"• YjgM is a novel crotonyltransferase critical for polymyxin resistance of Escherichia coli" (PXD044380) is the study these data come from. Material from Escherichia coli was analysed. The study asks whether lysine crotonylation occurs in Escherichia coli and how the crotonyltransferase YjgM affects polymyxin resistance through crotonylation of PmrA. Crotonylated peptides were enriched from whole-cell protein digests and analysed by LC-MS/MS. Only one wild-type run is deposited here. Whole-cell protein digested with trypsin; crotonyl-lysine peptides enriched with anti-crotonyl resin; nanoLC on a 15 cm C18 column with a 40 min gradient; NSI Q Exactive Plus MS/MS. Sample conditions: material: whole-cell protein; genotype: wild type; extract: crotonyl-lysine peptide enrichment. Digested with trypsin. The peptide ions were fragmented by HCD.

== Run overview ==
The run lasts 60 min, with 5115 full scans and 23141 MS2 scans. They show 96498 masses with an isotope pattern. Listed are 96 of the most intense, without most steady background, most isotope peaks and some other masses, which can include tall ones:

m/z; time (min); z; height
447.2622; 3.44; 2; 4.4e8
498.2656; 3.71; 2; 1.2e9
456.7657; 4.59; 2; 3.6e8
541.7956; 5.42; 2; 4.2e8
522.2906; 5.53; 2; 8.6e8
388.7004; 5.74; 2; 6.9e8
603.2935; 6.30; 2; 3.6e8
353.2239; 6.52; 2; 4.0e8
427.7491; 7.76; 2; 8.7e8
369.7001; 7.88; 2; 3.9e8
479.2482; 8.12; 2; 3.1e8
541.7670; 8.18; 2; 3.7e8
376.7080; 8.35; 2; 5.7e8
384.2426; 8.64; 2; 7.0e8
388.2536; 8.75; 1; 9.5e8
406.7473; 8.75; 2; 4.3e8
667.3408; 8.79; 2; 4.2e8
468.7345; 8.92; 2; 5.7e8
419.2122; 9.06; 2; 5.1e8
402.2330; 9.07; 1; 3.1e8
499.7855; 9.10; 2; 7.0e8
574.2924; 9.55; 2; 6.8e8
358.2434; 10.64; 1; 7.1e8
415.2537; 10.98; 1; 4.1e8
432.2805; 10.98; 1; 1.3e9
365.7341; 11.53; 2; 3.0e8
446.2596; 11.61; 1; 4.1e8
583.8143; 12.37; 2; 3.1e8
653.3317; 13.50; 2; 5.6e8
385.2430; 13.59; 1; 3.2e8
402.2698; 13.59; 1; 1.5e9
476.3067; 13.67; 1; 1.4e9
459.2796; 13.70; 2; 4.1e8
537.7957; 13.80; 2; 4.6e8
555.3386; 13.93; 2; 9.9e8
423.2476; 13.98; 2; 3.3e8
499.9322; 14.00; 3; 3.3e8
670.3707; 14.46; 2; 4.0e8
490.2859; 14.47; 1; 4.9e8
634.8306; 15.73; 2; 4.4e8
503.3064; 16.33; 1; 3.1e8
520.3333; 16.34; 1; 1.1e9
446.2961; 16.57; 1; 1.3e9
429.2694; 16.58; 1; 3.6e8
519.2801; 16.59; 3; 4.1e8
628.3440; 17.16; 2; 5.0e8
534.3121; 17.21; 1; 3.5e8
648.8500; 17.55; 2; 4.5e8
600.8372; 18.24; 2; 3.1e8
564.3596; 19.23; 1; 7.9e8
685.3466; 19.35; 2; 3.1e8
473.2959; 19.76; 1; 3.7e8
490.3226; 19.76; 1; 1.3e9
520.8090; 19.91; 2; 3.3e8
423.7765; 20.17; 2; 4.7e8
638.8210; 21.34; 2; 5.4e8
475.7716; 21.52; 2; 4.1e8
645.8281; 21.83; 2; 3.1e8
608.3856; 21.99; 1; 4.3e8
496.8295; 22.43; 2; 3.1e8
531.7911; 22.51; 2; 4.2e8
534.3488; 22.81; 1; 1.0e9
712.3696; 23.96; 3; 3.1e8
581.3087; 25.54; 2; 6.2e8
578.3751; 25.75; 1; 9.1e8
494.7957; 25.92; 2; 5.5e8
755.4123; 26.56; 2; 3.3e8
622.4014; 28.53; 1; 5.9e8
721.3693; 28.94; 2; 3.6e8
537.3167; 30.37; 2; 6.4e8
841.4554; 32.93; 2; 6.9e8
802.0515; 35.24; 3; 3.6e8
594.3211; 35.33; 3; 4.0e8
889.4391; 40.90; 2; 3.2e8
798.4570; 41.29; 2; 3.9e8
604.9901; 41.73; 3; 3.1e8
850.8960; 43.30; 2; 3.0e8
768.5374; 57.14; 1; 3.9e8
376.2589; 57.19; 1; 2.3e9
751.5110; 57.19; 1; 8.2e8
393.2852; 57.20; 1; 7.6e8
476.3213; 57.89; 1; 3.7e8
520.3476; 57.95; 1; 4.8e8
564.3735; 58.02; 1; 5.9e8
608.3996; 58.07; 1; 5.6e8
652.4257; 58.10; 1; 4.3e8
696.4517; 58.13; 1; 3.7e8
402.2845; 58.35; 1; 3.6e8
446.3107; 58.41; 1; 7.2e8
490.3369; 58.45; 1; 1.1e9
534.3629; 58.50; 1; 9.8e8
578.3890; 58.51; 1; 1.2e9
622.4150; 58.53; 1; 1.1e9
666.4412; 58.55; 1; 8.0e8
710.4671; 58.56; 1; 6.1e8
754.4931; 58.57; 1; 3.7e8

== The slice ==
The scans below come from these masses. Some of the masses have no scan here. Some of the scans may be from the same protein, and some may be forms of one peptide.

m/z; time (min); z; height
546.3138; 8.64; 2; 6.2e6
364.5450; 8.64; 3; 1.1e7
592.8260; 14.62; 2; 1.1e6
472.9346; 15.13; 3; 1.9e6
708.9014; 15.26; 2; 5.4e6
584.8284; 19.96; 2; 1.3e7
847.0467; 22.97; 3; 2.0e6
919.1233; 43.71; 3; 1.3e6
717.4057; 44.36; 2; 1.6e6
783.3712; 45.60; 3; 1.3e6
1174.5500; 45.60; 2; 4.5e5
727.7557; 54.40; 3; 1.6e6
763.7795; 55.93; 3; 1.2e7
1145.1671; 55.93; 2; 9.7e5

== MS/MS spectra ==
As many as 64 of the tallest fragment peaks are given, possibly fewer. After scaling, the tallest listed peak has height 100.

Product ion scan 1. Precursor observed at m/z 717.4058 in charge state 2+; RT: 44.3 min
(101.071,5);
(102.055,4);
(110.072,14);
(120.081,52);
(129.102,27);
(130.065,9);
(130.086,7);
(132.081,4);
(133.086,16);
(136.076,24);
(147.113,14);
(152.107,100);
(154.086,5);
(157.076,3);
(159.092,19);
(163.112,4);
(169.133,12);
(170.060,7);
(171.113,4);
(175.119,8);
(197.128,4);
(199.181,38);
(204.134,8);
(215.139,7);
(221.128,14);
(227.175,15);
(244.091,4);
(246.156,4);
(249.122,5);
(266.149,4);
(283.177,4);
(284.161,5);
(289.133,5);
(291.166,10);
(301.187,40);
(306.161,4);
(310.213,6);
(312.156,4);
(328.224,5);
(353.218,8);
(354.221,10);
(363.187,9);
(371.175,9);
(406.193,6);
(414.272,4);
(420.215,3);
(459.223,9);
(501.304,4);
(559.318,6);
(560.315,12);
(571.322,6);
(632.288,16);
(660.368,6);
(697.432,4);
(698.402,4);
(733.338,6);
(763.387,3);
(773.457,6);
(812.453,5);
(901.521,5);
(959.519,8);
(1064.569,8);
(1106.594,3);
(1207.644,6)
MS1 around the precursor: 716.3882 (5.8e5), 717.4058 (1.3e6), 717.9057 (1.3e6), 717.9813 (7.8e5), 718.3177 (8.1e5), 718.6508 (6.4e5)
Peak labels: 147.113 is y1, 204.134 is y2, 301.187 is y3, 414.272 is y4, 501.304 is y5, 697.432 is y6, 812.453 is y7, 959.519 is y8, 1106.594 is y9, 1207.644 is y10, 227.175 is b2, 328.224 is b3, 129.102 is y1-H2O, 130.086 is y1-NH3, 283.177 is y3-H2O, 284.161 is y3-NH3, 310.213 is b3-H2O, 199.181 is a2, 459.223 is int. FDK(cr), 120.081 is F immonium
Peptide candidates: {"LITFFDK(cr)SLPGK": 0.99}

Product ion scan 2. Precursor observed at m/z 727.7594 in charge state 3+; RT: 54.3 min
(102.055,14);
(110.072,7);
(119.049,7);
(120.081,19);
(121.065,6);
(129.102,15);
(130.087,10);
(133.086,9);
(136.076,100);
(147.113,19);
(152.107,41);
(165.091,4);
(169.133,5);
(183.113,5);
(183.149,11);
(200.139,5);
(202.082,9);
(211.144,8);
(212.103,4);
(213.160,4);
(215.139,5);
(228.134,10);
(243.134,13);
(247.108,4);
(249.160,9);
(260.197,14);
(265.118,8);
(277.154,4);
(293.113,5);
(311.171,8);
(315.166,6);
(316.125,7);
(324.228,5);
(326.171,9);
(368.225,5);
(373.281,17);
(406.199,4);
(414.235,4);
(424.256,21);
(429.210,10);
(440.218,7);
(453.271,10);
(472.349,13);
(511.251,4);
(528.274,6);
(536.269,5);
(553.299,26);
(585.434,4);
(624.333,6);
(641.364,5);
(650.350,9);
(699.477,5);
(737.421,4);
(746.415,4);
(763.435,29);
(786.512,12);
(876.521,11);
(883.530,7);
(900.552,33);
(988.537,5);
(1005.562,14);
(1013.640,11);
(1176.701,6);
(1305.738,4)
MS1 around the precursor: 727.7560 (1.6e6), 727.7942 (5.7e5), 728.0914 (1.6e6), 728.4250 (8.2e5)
Peak labels: 147.113 is y1, 260.197 is y2, 373.281 is y3, 472.349 is y4, 585.434 is y5, 699.477 is y6, 786.512 is y7, 900.552 is y8, 1013.640 is y9, 1176.701 is y10, 1305.738 is y11, 228.134 is b2, 424.256 is b3, 553.299 is b4, 277.154 is b4 2+, 650.350 is b5, 763.435 is b6, 876.521 is b7, 1005.562 is b8, 641.364 is b10 2+, 129.102 is y1-H2O, 130.087 is y1-NH3, 883.530 is y8-NH3, 536.269 is b4-NH3, 746.415 is b6-NH3, 988.537 is b8-NH3, 200.139 is a2, 183.149 is int. PI-CO, 202.082 is int. NS, 211.144 is int. PI, 213.160 is int. IV, 215.139 is int. IE-CO, 243.134 is int. IE, 265.118 is int. EY-CO, 293.113 is int. EY, 311.171 is int. NK(cr), 315.166 is int. LNS, 316.125 is int. NSN, 324.228 is int. PII, 326.171 is int. K(cr)E, 406.199 is int. IEY, 414.235 is int. SNIV, 429.210 is int. LNSN, 440.218 is int. NK(cr)E, 453.271 is int. EPII, 102.055 is E immonium, 136.076 is Y immonium
Peptide candidates: {"LNK(cr)EPIIEYLNSNIVLLK": 0.99}

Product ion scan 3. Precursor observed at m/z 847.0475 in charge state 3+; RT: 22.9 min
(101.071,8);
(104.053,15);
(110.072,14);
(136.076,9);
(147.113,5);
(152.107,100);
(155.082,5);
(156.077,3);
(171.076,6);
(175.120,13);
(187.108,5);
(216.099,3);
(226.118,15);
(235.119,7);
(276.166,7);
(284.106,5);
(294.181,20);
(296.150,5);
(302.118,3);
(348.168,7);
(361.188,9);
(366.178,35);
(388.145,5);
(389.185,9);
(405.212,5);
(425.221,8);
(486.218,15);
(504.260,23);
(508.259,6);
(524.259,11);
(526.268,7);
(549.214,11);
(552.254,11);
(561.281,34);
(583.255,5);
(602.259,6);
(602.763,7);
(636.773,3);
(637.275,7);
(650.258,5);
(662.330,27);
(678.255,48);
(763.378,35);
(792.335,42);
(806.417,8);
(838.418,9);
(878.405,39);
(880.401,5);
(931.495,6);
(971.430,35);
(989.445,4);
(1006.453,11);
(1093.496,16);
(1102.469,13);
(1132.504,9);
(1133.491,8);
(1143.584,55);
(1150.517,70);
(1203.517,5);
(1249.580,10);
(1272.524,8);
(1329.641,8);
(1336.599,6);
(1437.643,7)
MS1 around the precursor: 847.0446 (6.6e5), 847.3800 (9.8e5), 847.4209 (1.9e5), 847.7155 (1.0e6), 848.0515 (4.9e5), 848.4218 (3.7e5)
Peak labels: 175.120 is y1, 276.166 is y2, 504.260 is y4, 561.281 is y5, 662.330 is y6, 763.378 is y7, 878.405 is y8, 1093.496 is y10, 1150.517 is y11, 1249.580 is y12, 155.082 is b2, 226.118 is b3, 389.185 is b4, 549.214 is b5, 678.255 is b6, 971.430 is b8, 486.218 is b8 2+, 1102.469 is b9, 1203.517 is b10, 602.259 is b10 2+, 989.445 is y9-NH3, 1133.491 is y11-NH3, 636.773 is b11-H2O 2+, 361.188 is a4, 650.258 is a6, 187.108 is int. SV, 216.099 is int. SQ, 294.181 is int. PK(cr), 388.145 is int. GSQD, 425.221 is int. PK(cr)M, 526.268 is int. PK(cr)MT, 583.255 is int. C(cam)EPK(cr), 101.071 is Q immonium, 104.053 is M immonium, 136.076 is Y immonium, 602.763 is b10 2+ iso1
Peptide candidates: {"PGAYC(cam)EPK(cr)MTSVGSQDTTGPMTR": 0.90}

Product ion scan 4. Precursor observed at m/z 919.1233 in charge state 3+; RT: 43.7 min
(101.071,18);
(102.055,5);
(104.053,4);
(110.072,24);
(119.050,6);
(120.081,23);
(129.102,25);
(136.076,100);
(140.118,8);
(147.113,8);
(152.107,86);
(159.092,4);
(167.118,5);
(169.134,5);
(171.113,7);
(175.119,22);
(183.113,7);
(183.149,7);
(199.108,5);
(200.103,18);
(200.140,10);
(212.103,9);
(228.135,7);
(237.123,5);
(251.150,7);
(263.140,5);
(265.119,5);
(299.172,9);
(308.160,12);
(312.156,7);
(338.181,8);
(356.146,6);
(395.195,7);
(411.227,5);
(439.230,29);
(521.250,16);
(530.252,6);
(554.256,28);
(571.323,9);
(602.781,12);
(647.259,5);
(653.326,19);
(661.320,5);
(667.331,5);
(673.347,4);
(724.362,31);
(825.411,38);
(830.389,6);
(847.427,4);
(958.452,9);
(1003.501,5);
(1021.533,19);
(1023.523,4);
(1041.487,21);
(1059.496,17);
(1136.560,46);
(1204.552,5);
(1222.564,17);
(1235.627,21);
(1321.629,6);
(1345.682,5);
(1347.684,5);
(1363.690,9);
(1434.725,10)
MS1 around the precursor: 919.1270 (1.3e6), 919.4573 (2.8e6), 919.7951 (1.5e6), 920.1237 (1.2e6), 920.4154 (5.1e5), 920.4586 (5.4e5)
Peak labels: 175.119 is y1, 338.181 is y2, 439.230 is y3, 554.256 is y4, 653.326 is y5, 724.362 is y6, 825.411 is y7, 1021.533 is y8, 1136.560 is y9, 1235.627 is y10, 1363.690 is y11, 1434.725 is y12, 667.331 is b6, 830.389 is b7, 958.452 is b8, 1059.496 is b9, 1222.564 is b10, 1321.629 is b11, 1345.682 is y11-H2O, 673.347 is y11-H2O 2+, 1041.487 is b9-H2O, 1204.552 is b10-H2O, 183.149 is a2, 171.113 is int. VA, 199.108 is int. PT, 200.103 is int. AQ, 200.140 is int. QV-CO, 228.135 is int. QV, 237.123 is int. TY-CO, 263.140 is int. YV, 265.119 is int. TY, 299.172 is int. VAQ, 312.156 is int. DK(cr), 356.146 is int. PEE, 411.227 is int. VDK(cr), 101.071 is Q immonium, 102.055 is E immonium, 136.076 is Y immonium
Peptide candidates: {"LPTPEEYQTYVAQVDK(cr)TAVDTYR": 0.99}

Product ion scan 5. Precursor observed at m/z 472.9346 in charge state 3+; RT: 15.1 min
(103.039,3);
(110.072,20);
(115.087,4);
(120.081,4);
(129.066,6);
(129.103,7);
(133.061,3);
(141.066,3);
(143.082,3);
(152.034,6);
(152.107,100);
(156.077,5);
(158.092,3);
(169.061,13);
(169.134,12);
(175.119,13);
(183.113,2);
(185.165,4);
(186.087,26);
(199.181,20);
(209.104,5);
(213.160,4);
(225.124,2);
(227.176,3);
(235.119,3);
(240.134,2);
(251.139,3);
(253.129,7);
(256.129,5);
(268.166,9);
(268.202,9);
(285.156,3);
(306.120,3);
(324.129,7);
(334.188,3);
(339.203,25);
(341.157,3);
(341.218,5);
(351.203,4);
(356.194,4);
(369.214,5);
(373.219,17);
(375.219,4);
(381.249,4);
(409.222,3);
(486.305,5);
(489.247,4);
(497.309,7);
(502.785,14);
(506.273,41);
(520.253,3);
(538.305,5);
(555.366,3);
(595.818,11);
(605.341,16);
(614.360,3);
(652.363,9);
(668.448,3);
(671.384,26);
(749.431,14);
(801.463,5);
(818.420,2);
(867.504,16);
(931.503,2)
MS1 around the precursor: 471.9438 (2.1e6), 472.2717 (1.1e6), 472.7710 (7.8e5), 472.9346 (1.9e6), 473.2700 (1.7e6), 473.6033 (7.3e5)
Peak labels: 175.119 is y1, 373.219 is y3, 486.305 is y4, 614.360 is y5, 671.384 is y6, 867.504 is y7, 502.785 is y8 2+, 538.305 is y9 2+, 595.818 is y10 2+, 652.363 is y11 2+, 227.176 is b2, 931.503 is b8, 158.092 is y1-NH3, 356.194 is y3-NH3, 199.181 is a2, 324.129 is int. DAH, 339.203 is int. QLP, 520.253 is int. DAHK(cr), 110.072 is H immonium
Peptide candidates: {"LLDAHK(cr)GQLPTR": 0.99}

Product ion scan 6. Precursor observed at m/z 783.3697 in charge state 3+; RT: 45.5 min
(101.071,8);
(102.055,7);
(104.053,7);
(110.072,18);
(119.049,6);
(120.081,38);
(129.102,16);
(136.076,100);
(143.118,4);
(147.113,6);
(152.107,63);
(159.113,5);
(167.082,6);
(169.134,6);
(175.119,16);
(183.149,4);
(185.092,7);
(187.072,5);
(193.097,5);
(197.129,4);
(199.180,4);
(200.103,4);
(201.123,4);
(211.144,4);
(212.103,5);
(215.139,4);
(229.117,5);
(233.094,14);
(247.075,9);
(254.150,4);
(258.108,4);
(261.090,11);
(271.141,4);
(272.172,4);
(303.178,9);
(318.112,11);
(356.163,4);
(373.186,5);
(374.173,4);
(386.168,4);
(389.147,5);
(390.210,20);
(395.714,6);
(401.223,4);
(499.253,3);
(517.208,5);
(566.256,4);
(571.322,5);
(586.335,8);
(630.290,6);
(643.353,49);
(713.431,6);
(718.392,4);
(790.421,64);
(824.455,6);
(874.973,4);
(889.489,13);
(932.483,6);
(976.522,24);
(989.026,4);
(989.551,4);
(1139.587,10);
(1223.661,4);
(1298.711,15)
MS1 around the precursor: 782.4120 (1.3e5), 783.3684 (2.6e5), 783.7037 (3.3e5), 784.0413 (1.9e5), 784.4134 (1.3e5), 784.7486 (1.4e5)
Peak labels: 175.119 is y1, 303.178 is y3, 390.210 is y4, 586.335 is y5, 643.353 is y6, 790.421 is y7, 395.714 is y7 2+, 889.489 is y8, 976.522 is y9, 1139.587 is y10, 247.075 is b2, 318.112 is b3, 389.147 is b4, 517.208 is b5, 630.290 is b6, 373.186 is y4-NH3, 187.072 is int. DA, 197.129 is int. LT-H2O, 200.103 is int. AQ, 215.139 is int. LT, 254.150 is int. GK(cr), 258.108 is int. DAA, 271.141 is int. AAQ, 386.168 is int. DAAQ, 101.071 is Q immonium, 102.055 is E immonium, 104.053 is M immonium, 120.081 is F immonium, 136.076 is Y immonium
Peptide candidates: {"MDAAQLTEEGYYSVFGK(cr)SGAR": 0.99}

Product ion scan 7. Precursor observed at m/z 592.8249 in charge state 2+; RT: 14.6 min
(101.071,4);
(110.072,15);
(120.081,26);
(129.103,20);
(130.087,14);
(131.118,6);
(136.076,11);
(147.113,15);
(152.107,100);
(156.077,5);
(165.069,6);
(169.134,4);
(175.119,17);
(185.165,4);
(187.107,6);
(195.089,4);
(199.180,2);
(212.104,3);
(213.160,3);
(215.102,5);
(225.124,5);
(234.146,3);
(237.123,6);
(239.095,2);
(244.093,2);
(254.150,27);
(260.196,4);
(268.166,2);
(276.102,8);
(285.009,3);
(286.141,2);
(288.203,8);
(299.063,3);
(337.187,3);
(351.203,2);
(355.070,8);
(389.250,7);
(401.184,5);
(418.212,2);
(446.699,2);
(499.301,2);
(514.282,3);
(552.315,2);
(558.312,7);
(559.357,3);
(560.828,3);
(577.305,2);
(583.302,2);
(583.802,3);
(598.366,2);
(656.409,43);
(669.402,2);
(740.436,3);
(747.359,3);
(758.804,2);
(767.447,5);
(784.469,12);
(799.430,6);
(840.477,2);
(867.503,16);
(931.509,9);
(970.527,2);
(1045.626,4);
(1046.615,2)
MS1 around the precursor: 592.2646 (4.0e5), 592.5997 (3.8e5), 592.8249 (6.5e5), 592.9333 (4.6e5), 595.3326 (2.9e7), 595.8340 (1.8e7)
Peak labels: 175.119 is y1, 288.203 is y2, 389.250 is y3, 559.357 is y5, 656.409 is y6, 784.469 is y7, 931.509 is y8, 254.150 is b2, 401.184 is b3, 767.447 is y7-NH3, 867.503 is y8-CH4SO, 237.123 is b2-NH3, 337.187 is b3-CH4SO, 560.828 is parent-CH4SO 2+, 268.166 is int. PGI, 101.071 is Q immonium
Peptide candidates: {"GK(cr)M(ox)QPGITLR": 0.99}

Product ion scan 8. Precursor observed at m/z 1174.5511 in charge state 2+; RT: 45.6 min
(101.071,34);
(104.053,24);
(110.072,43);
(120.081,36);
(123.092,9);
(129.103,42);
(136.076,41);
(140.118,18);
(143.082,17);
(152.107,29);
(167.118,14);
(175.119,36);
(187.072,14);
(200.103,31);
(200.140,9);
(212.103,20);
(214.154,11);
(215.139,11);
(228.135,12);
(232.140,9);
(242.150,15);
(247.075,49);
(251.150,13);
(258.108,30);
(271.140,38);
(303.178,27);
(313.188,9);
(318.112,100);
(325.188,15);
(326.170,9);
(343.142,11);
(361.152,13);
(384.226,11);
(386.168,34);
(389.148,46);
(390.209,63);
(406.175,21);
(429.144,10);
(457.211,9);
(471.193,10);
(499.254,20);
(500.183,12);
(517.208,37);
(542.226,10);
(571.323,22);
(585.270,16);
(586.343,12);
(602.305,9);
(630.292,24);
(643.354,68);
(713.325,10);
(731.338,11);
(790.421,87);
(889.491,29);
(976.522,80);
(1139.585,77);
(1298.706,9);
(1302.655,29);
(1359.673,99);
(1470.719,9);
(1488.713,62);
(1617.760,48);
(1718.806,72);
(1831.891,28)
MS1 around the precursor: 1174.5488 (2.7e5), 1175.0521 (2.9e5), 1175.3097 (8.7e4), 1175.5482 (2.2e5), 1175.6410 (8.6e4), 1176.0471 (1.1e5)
The same neutral mass as scan 6, in a different charge state and at about the same time. Recurring here: scan 6's y1, y3, y4, y6, y7, y8, y9 and y10.
Peak labels: 175.119 is y1, 303.178 is y3, 390.209 is y4, 643.354 is y6, 790.421 is y7, 889.491 is y8, 976.522 is y9, 1139.585 is y10, 1302.655 is y11, 1359.673 is y12, 1488.713 is y13, 1617.760 is y14, 1718.806 is y15, 1831.891 is y16, 247.075 is b2, 318.112 is b3, 389.148 is b4, 517.208 is b5, 630.292 is b6, 731.338 is b7, 500.183 is b5-NH3, 713.325 is b7-H2O, 361.152 is a4, 143.082 is int. AA, 187.072 is int. DA, 200.103 is int. AQ, 214.154 is int. QL-CO, 215.139 is int. LT, 242.150 is int. QL, 258.108 is int. DAA, 271.140 is int. AAQ, 313.188 is int. AQL, 384.226 is int. AAQL, 386.168 is int. DAAQ, 101.071 is Q immonium, 104.053 is M immonium, 120.081 is F immonium, 136.076 is Y immonium
Peptide candidates: {"MDAAQLTEEGYYSVFGK(cr)SGAR": 0.99}

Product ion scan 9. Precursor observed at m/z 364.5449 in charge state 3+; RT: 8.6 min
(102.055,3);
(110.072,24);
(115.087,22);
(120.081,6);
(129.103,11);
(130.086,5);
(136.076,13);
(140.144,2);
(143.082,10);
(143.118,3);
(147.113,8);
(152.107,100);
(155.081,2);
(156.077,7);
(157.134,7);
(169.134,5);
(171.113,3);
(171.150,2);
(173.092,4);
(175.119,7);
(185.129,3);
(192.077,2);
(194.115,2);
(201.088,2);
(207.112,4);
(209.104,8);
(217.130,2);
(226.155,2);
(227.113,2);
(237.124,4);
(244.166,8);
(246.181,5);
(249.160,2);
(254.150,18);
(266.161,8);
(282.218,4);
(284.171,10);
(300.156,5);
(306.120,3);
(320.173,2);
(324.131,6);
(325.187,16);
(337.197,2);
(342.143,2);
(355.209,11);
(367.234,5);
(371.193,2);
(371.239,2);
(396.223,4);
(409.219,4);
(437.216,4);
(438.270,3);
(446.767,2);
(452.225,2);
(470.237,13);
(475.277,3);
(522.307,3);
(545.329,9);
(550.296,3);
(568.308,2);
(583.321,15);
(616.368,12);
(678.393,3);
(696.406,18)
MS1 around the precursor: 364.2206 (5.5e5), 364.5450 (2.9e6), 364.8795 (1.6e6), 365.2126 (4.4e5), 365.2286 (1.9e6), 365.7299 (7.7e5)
Peak labels: 147.113 is y1, 284.171 is y2, 355.209 is y3, 470.237 is y4, 583.321 is y5, 696.406 is y6, 446.767 is y7 2+, 475.277 is y8 2+, 143.082 is b2, 396.223 is b4, 129.103 is y1-H2O, 130.086 is y1-NH3, 266.161 is y2-H2O, 337.197 is y3-H2O, 452.225 is y4-H2O, 678.393 is y6-H2O, 115.087 is a2, 300.156 is int. LDA, 324.131 is int. DAH, 325.187 is int. AGK(cr), 367.234 is int. GK(cr)L, 437.216 is int. LDAH, 438.270 is int. AGK(cr)L, 110.072 is H immonium
Peptide candidates: {"AAGK(cr)LLDAHK": 0.99}

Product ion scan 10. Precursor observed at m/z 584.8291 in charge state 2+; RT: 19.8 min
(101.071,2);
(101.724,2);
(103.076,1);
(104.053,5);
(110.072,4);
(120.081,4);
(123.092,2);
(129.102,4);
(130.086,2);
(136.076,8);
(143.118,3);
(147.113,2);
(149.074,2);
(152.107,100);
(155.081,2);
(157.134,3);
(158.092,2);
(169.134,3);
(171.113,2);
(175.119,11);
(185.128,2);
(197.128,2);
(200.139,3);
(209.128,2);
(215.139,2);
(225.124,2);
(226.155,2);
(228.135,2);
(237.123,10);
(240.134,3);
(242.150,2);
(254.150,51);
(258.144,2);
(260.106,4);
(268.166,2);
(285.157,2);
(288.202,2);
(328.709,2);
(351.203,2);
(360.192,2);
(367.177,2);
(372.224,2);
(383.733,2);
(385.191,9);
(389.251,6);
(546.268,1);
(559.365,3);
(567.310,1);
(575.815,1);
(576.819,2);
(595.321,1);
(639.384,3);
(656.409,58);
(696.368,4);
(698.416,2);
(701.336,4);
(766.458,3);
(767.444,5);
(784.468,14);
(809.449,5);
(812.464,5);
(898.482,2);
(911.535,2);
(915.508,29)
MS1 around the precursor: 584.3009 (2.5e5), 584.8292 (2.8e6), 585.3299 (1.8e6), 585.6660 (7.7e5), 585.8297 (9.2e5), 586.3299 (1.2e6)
Against scan 7, this peptide measures about 15.99 Da lighter. Recurring here: that scan's b2, y1, y2, y3, y6 and y7. Moved by the same mass: scan 7's b3 to 385.191, y8 to 915.508.
Peak labels: 175.119 is y1, 288.202 is y2, 389.251 is y3, 656.409 is y6, 328.709 is y6 2+, 784.468 is y7, 915.508 is y8, 254.150 is b2, 385.191 is b3, 158.092 is y1-NH3, 372.224 is y3-NH3, 639.384 is y6-NH3, 766.458 is y7-H2O, 767.444 is y7-NH3, 383.733 is y7-H2O 2+, 898.482 is y8-NH3, 237.123 is b2-NH3, 367.177 is b3-H2O, 226.155 is a2, 143.118 is int. GI-CO, 155.081 is int. PG, 171.113 is int. GI, 197.128 is int. IT-H2O, 215.139 is int. IT, 260.106 is int. MQ, 268.166 is int. PGI, 101.071 is Q immonium, 104.053 is M immonium
Peptide candidates: {"GK(cr)MQPGITLR": 0.99}

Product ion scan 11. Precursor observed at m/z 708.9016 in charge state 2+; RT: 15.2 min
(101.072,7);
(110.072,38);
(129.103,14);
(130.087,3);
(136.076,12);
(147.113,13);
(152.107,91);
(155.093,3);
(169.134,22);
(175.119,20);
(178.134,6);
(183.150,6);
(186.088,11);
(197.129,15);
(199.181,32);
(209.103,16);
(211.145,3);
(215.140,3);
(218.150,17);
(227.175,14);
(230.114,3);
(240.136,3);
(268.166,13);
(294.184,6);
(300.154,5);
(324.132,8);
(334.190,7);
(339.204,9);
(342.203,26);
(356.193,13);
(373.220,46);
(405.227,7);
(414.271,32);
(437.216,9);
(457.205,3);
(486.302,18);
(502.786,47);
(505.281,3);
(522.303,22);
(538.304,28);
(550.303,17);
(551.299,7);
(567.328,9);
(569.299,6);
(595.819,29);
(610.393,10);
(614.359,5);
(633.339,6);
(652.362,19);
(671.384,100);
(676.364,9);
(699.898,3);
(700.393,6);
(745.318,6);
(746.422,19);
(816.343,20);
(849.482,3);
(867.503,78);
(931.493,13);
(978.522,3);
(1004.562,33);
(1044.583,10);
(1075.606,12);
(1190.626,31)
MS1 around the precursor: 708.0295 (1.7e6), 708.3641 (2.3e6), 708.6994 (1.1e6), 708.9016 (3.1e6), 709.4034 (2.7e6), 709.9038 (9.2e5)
The same neutral mass as scan 5, at another charge and at about the same time. Recurring here: that scan's y4, y5, y6, y7, y8 2+, y9 2+, y10 2+ and y11 2+.
Peak labels: 175.119 is y1, 373.220 is y3, 486.302 is y4, 614.359 is y5, 671.384 is y6, 867.503 is y7, 1004.562 is y8, 502.786 is y8 2+, 1075.606 is y9, 538.304 is y9 2+, 1190.626 is y10, 595.819 is y10 2+, 652.362 is y11 2+, 227.175 is b2, 342.203 is b3, 550.303 is b5, 746.422 is b6, 931.493 is b8, 1044.583 is b9, 356.193 is y3-NH3, 199.181 is a2, 522.303 is a5, 699.898 is parent-H2O 2+, 700.393 is parent-NH3 2+, 183.150 is int. LP-CO, 186.088 is int. GQ, 209.103 is int. AH, 211.145 is int. LP, 300.154 is int. LDA, 324.132 is int. DAH, 334.190 is int. HK(cr), 339.204 is int. QLP, 405.227 is int. AHK(cr), 437.216 is int. LDAH, 101.072 is Q immonium, 110.072 is H immonium
Peptide candidates: {"LLDAHK(cr)GQLPTR": 0.99}

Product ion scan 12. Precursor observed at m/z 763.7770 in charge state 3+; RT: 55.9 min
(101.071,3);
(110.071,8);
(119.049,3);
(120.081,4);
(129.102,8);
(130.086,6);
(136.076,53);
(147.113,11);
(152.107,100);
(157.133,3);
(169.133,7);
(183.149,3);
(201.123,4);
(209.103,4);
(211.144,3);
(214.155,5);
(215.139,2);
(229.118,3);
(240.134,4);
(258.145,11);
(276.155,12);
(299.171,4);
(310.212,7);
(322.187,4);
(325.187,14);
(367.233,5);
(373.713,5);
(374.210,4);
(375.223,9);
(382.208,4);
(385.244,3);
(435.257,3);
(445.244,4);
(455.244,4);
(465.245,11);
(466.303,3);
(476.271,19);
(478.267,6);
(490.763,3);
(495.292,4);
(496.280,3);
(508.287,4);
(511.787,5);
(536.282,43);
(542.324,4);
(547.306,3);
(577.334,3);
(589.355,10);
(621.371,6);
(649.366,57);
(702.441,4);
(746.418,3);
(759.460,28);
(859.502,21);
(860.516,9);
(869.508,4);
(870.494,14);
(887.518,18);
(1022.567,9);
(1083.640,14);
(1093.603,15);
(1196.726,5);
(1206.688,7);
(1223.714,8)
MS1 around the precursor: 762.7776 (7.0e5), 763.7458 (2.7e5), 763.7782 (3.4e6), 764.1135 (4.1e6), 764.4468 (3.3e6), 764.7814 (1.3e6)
Peak labels: 147.113 is y1, 276.155 is y2, 375.223 is y3, 476.271 is y4, 589.355 is y5, 702.441 is y6, 759.460 is y7, 887.518 is y8, 1083.640 is y9, 542.324 is y9 2+, 1196.726 is y10, 229.118 is b2, 465.245 is b4, 536.282 is b5, 649.366 is b6, 325.187 is b6 2+, 746.418 is b7, 373.713 is b7 2+, 859.502 is b8, 1022.567 is b9, 511.787 is b9 2+, 1093.603 is b10, 547.306 is b10 2+, 1206.688 is b11, 129.102 is y1-H2O, 130.086 is y1-NH3, 258.145 is y2-H2O, 869.508 is y8-H2O, 870.494 is y8-NH3, 435.257 is y8-H2O 2+, 201.123 is a2, 508.287 is a5, 621.371 is a6, 183.149 is int. IP-CO, 209.103 is int. HA, 211.144 is int. IP, 215.139 is int. LT, 299.171 is int. QGL, 310.212 is int. IK(cr), 322.187 is int. HAI, 374.210 is int. PLY, 382.208 is int. K(cr)QG, 385.244 is int. GLLT, 445.244 is int. PLYA, 495.292 is int. IK(cr)QG, 101.071 is Q immonium, 110.071 is H immonium, 136.076 is Y immonium
Peptide candidates: {"DLVHAIPLYAIK(cr)QGLLTVEK": 0.99}

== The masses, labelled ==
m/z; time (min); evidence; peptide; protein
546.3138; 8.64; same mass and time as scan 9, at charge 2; AAGK(cr)LLDAHK; acnB
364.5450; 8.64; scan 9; AAGK(cr)LLDAHK; acnB
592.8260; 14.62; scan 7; GK(cr)M(ox)QPGITLR; acnB
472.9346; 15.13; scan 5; LLDAHK(cr)GQLPTR; acnB
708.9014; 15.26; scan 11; LLDAHK(cr)GQLPTR; acnB
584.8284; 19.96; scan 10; GK(cr)MQPGITLR; acnB
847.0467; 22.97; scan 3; PGAYC(cam)EPK(cr)MTSVGSQDTTGPMTR; acnB
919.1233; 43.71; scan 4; LPTPEEYQTYVAQVDK(cr)TAVDTYR; acnB
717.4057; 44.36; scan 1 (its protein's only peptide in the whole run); LITFFDK(cr)SLPGK; lpxT (rests on one peptide)
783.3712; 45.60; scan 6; MDAAQLTEEGYYSVFGK(cr)SGAR; acnB
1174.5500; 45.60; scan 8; MDAAQLTEEGYYSVFGK(cr)SGAR; acnB
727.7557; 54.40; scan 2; LNK(cr)EPIIEYLNSNIVLLK; acnB
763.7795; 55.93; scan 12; DLVHAIPLYAIK(cr)QGLLTVEK; acnB
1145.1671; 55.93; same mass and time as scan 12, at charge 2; DLVHAIPLYAIK(cr)QGLLTVEK; acnB

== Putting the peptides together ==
- Scans 2, 3, 4, 5, 6, 7, 8, 9, 10, 11 and 12: 8 peptides of Aconitate hydratase B (acnB, P36683). These scans cover residues 400-422, 538-567, 611-628, 719-734, 743-763 and 820-842 of its 865 residues.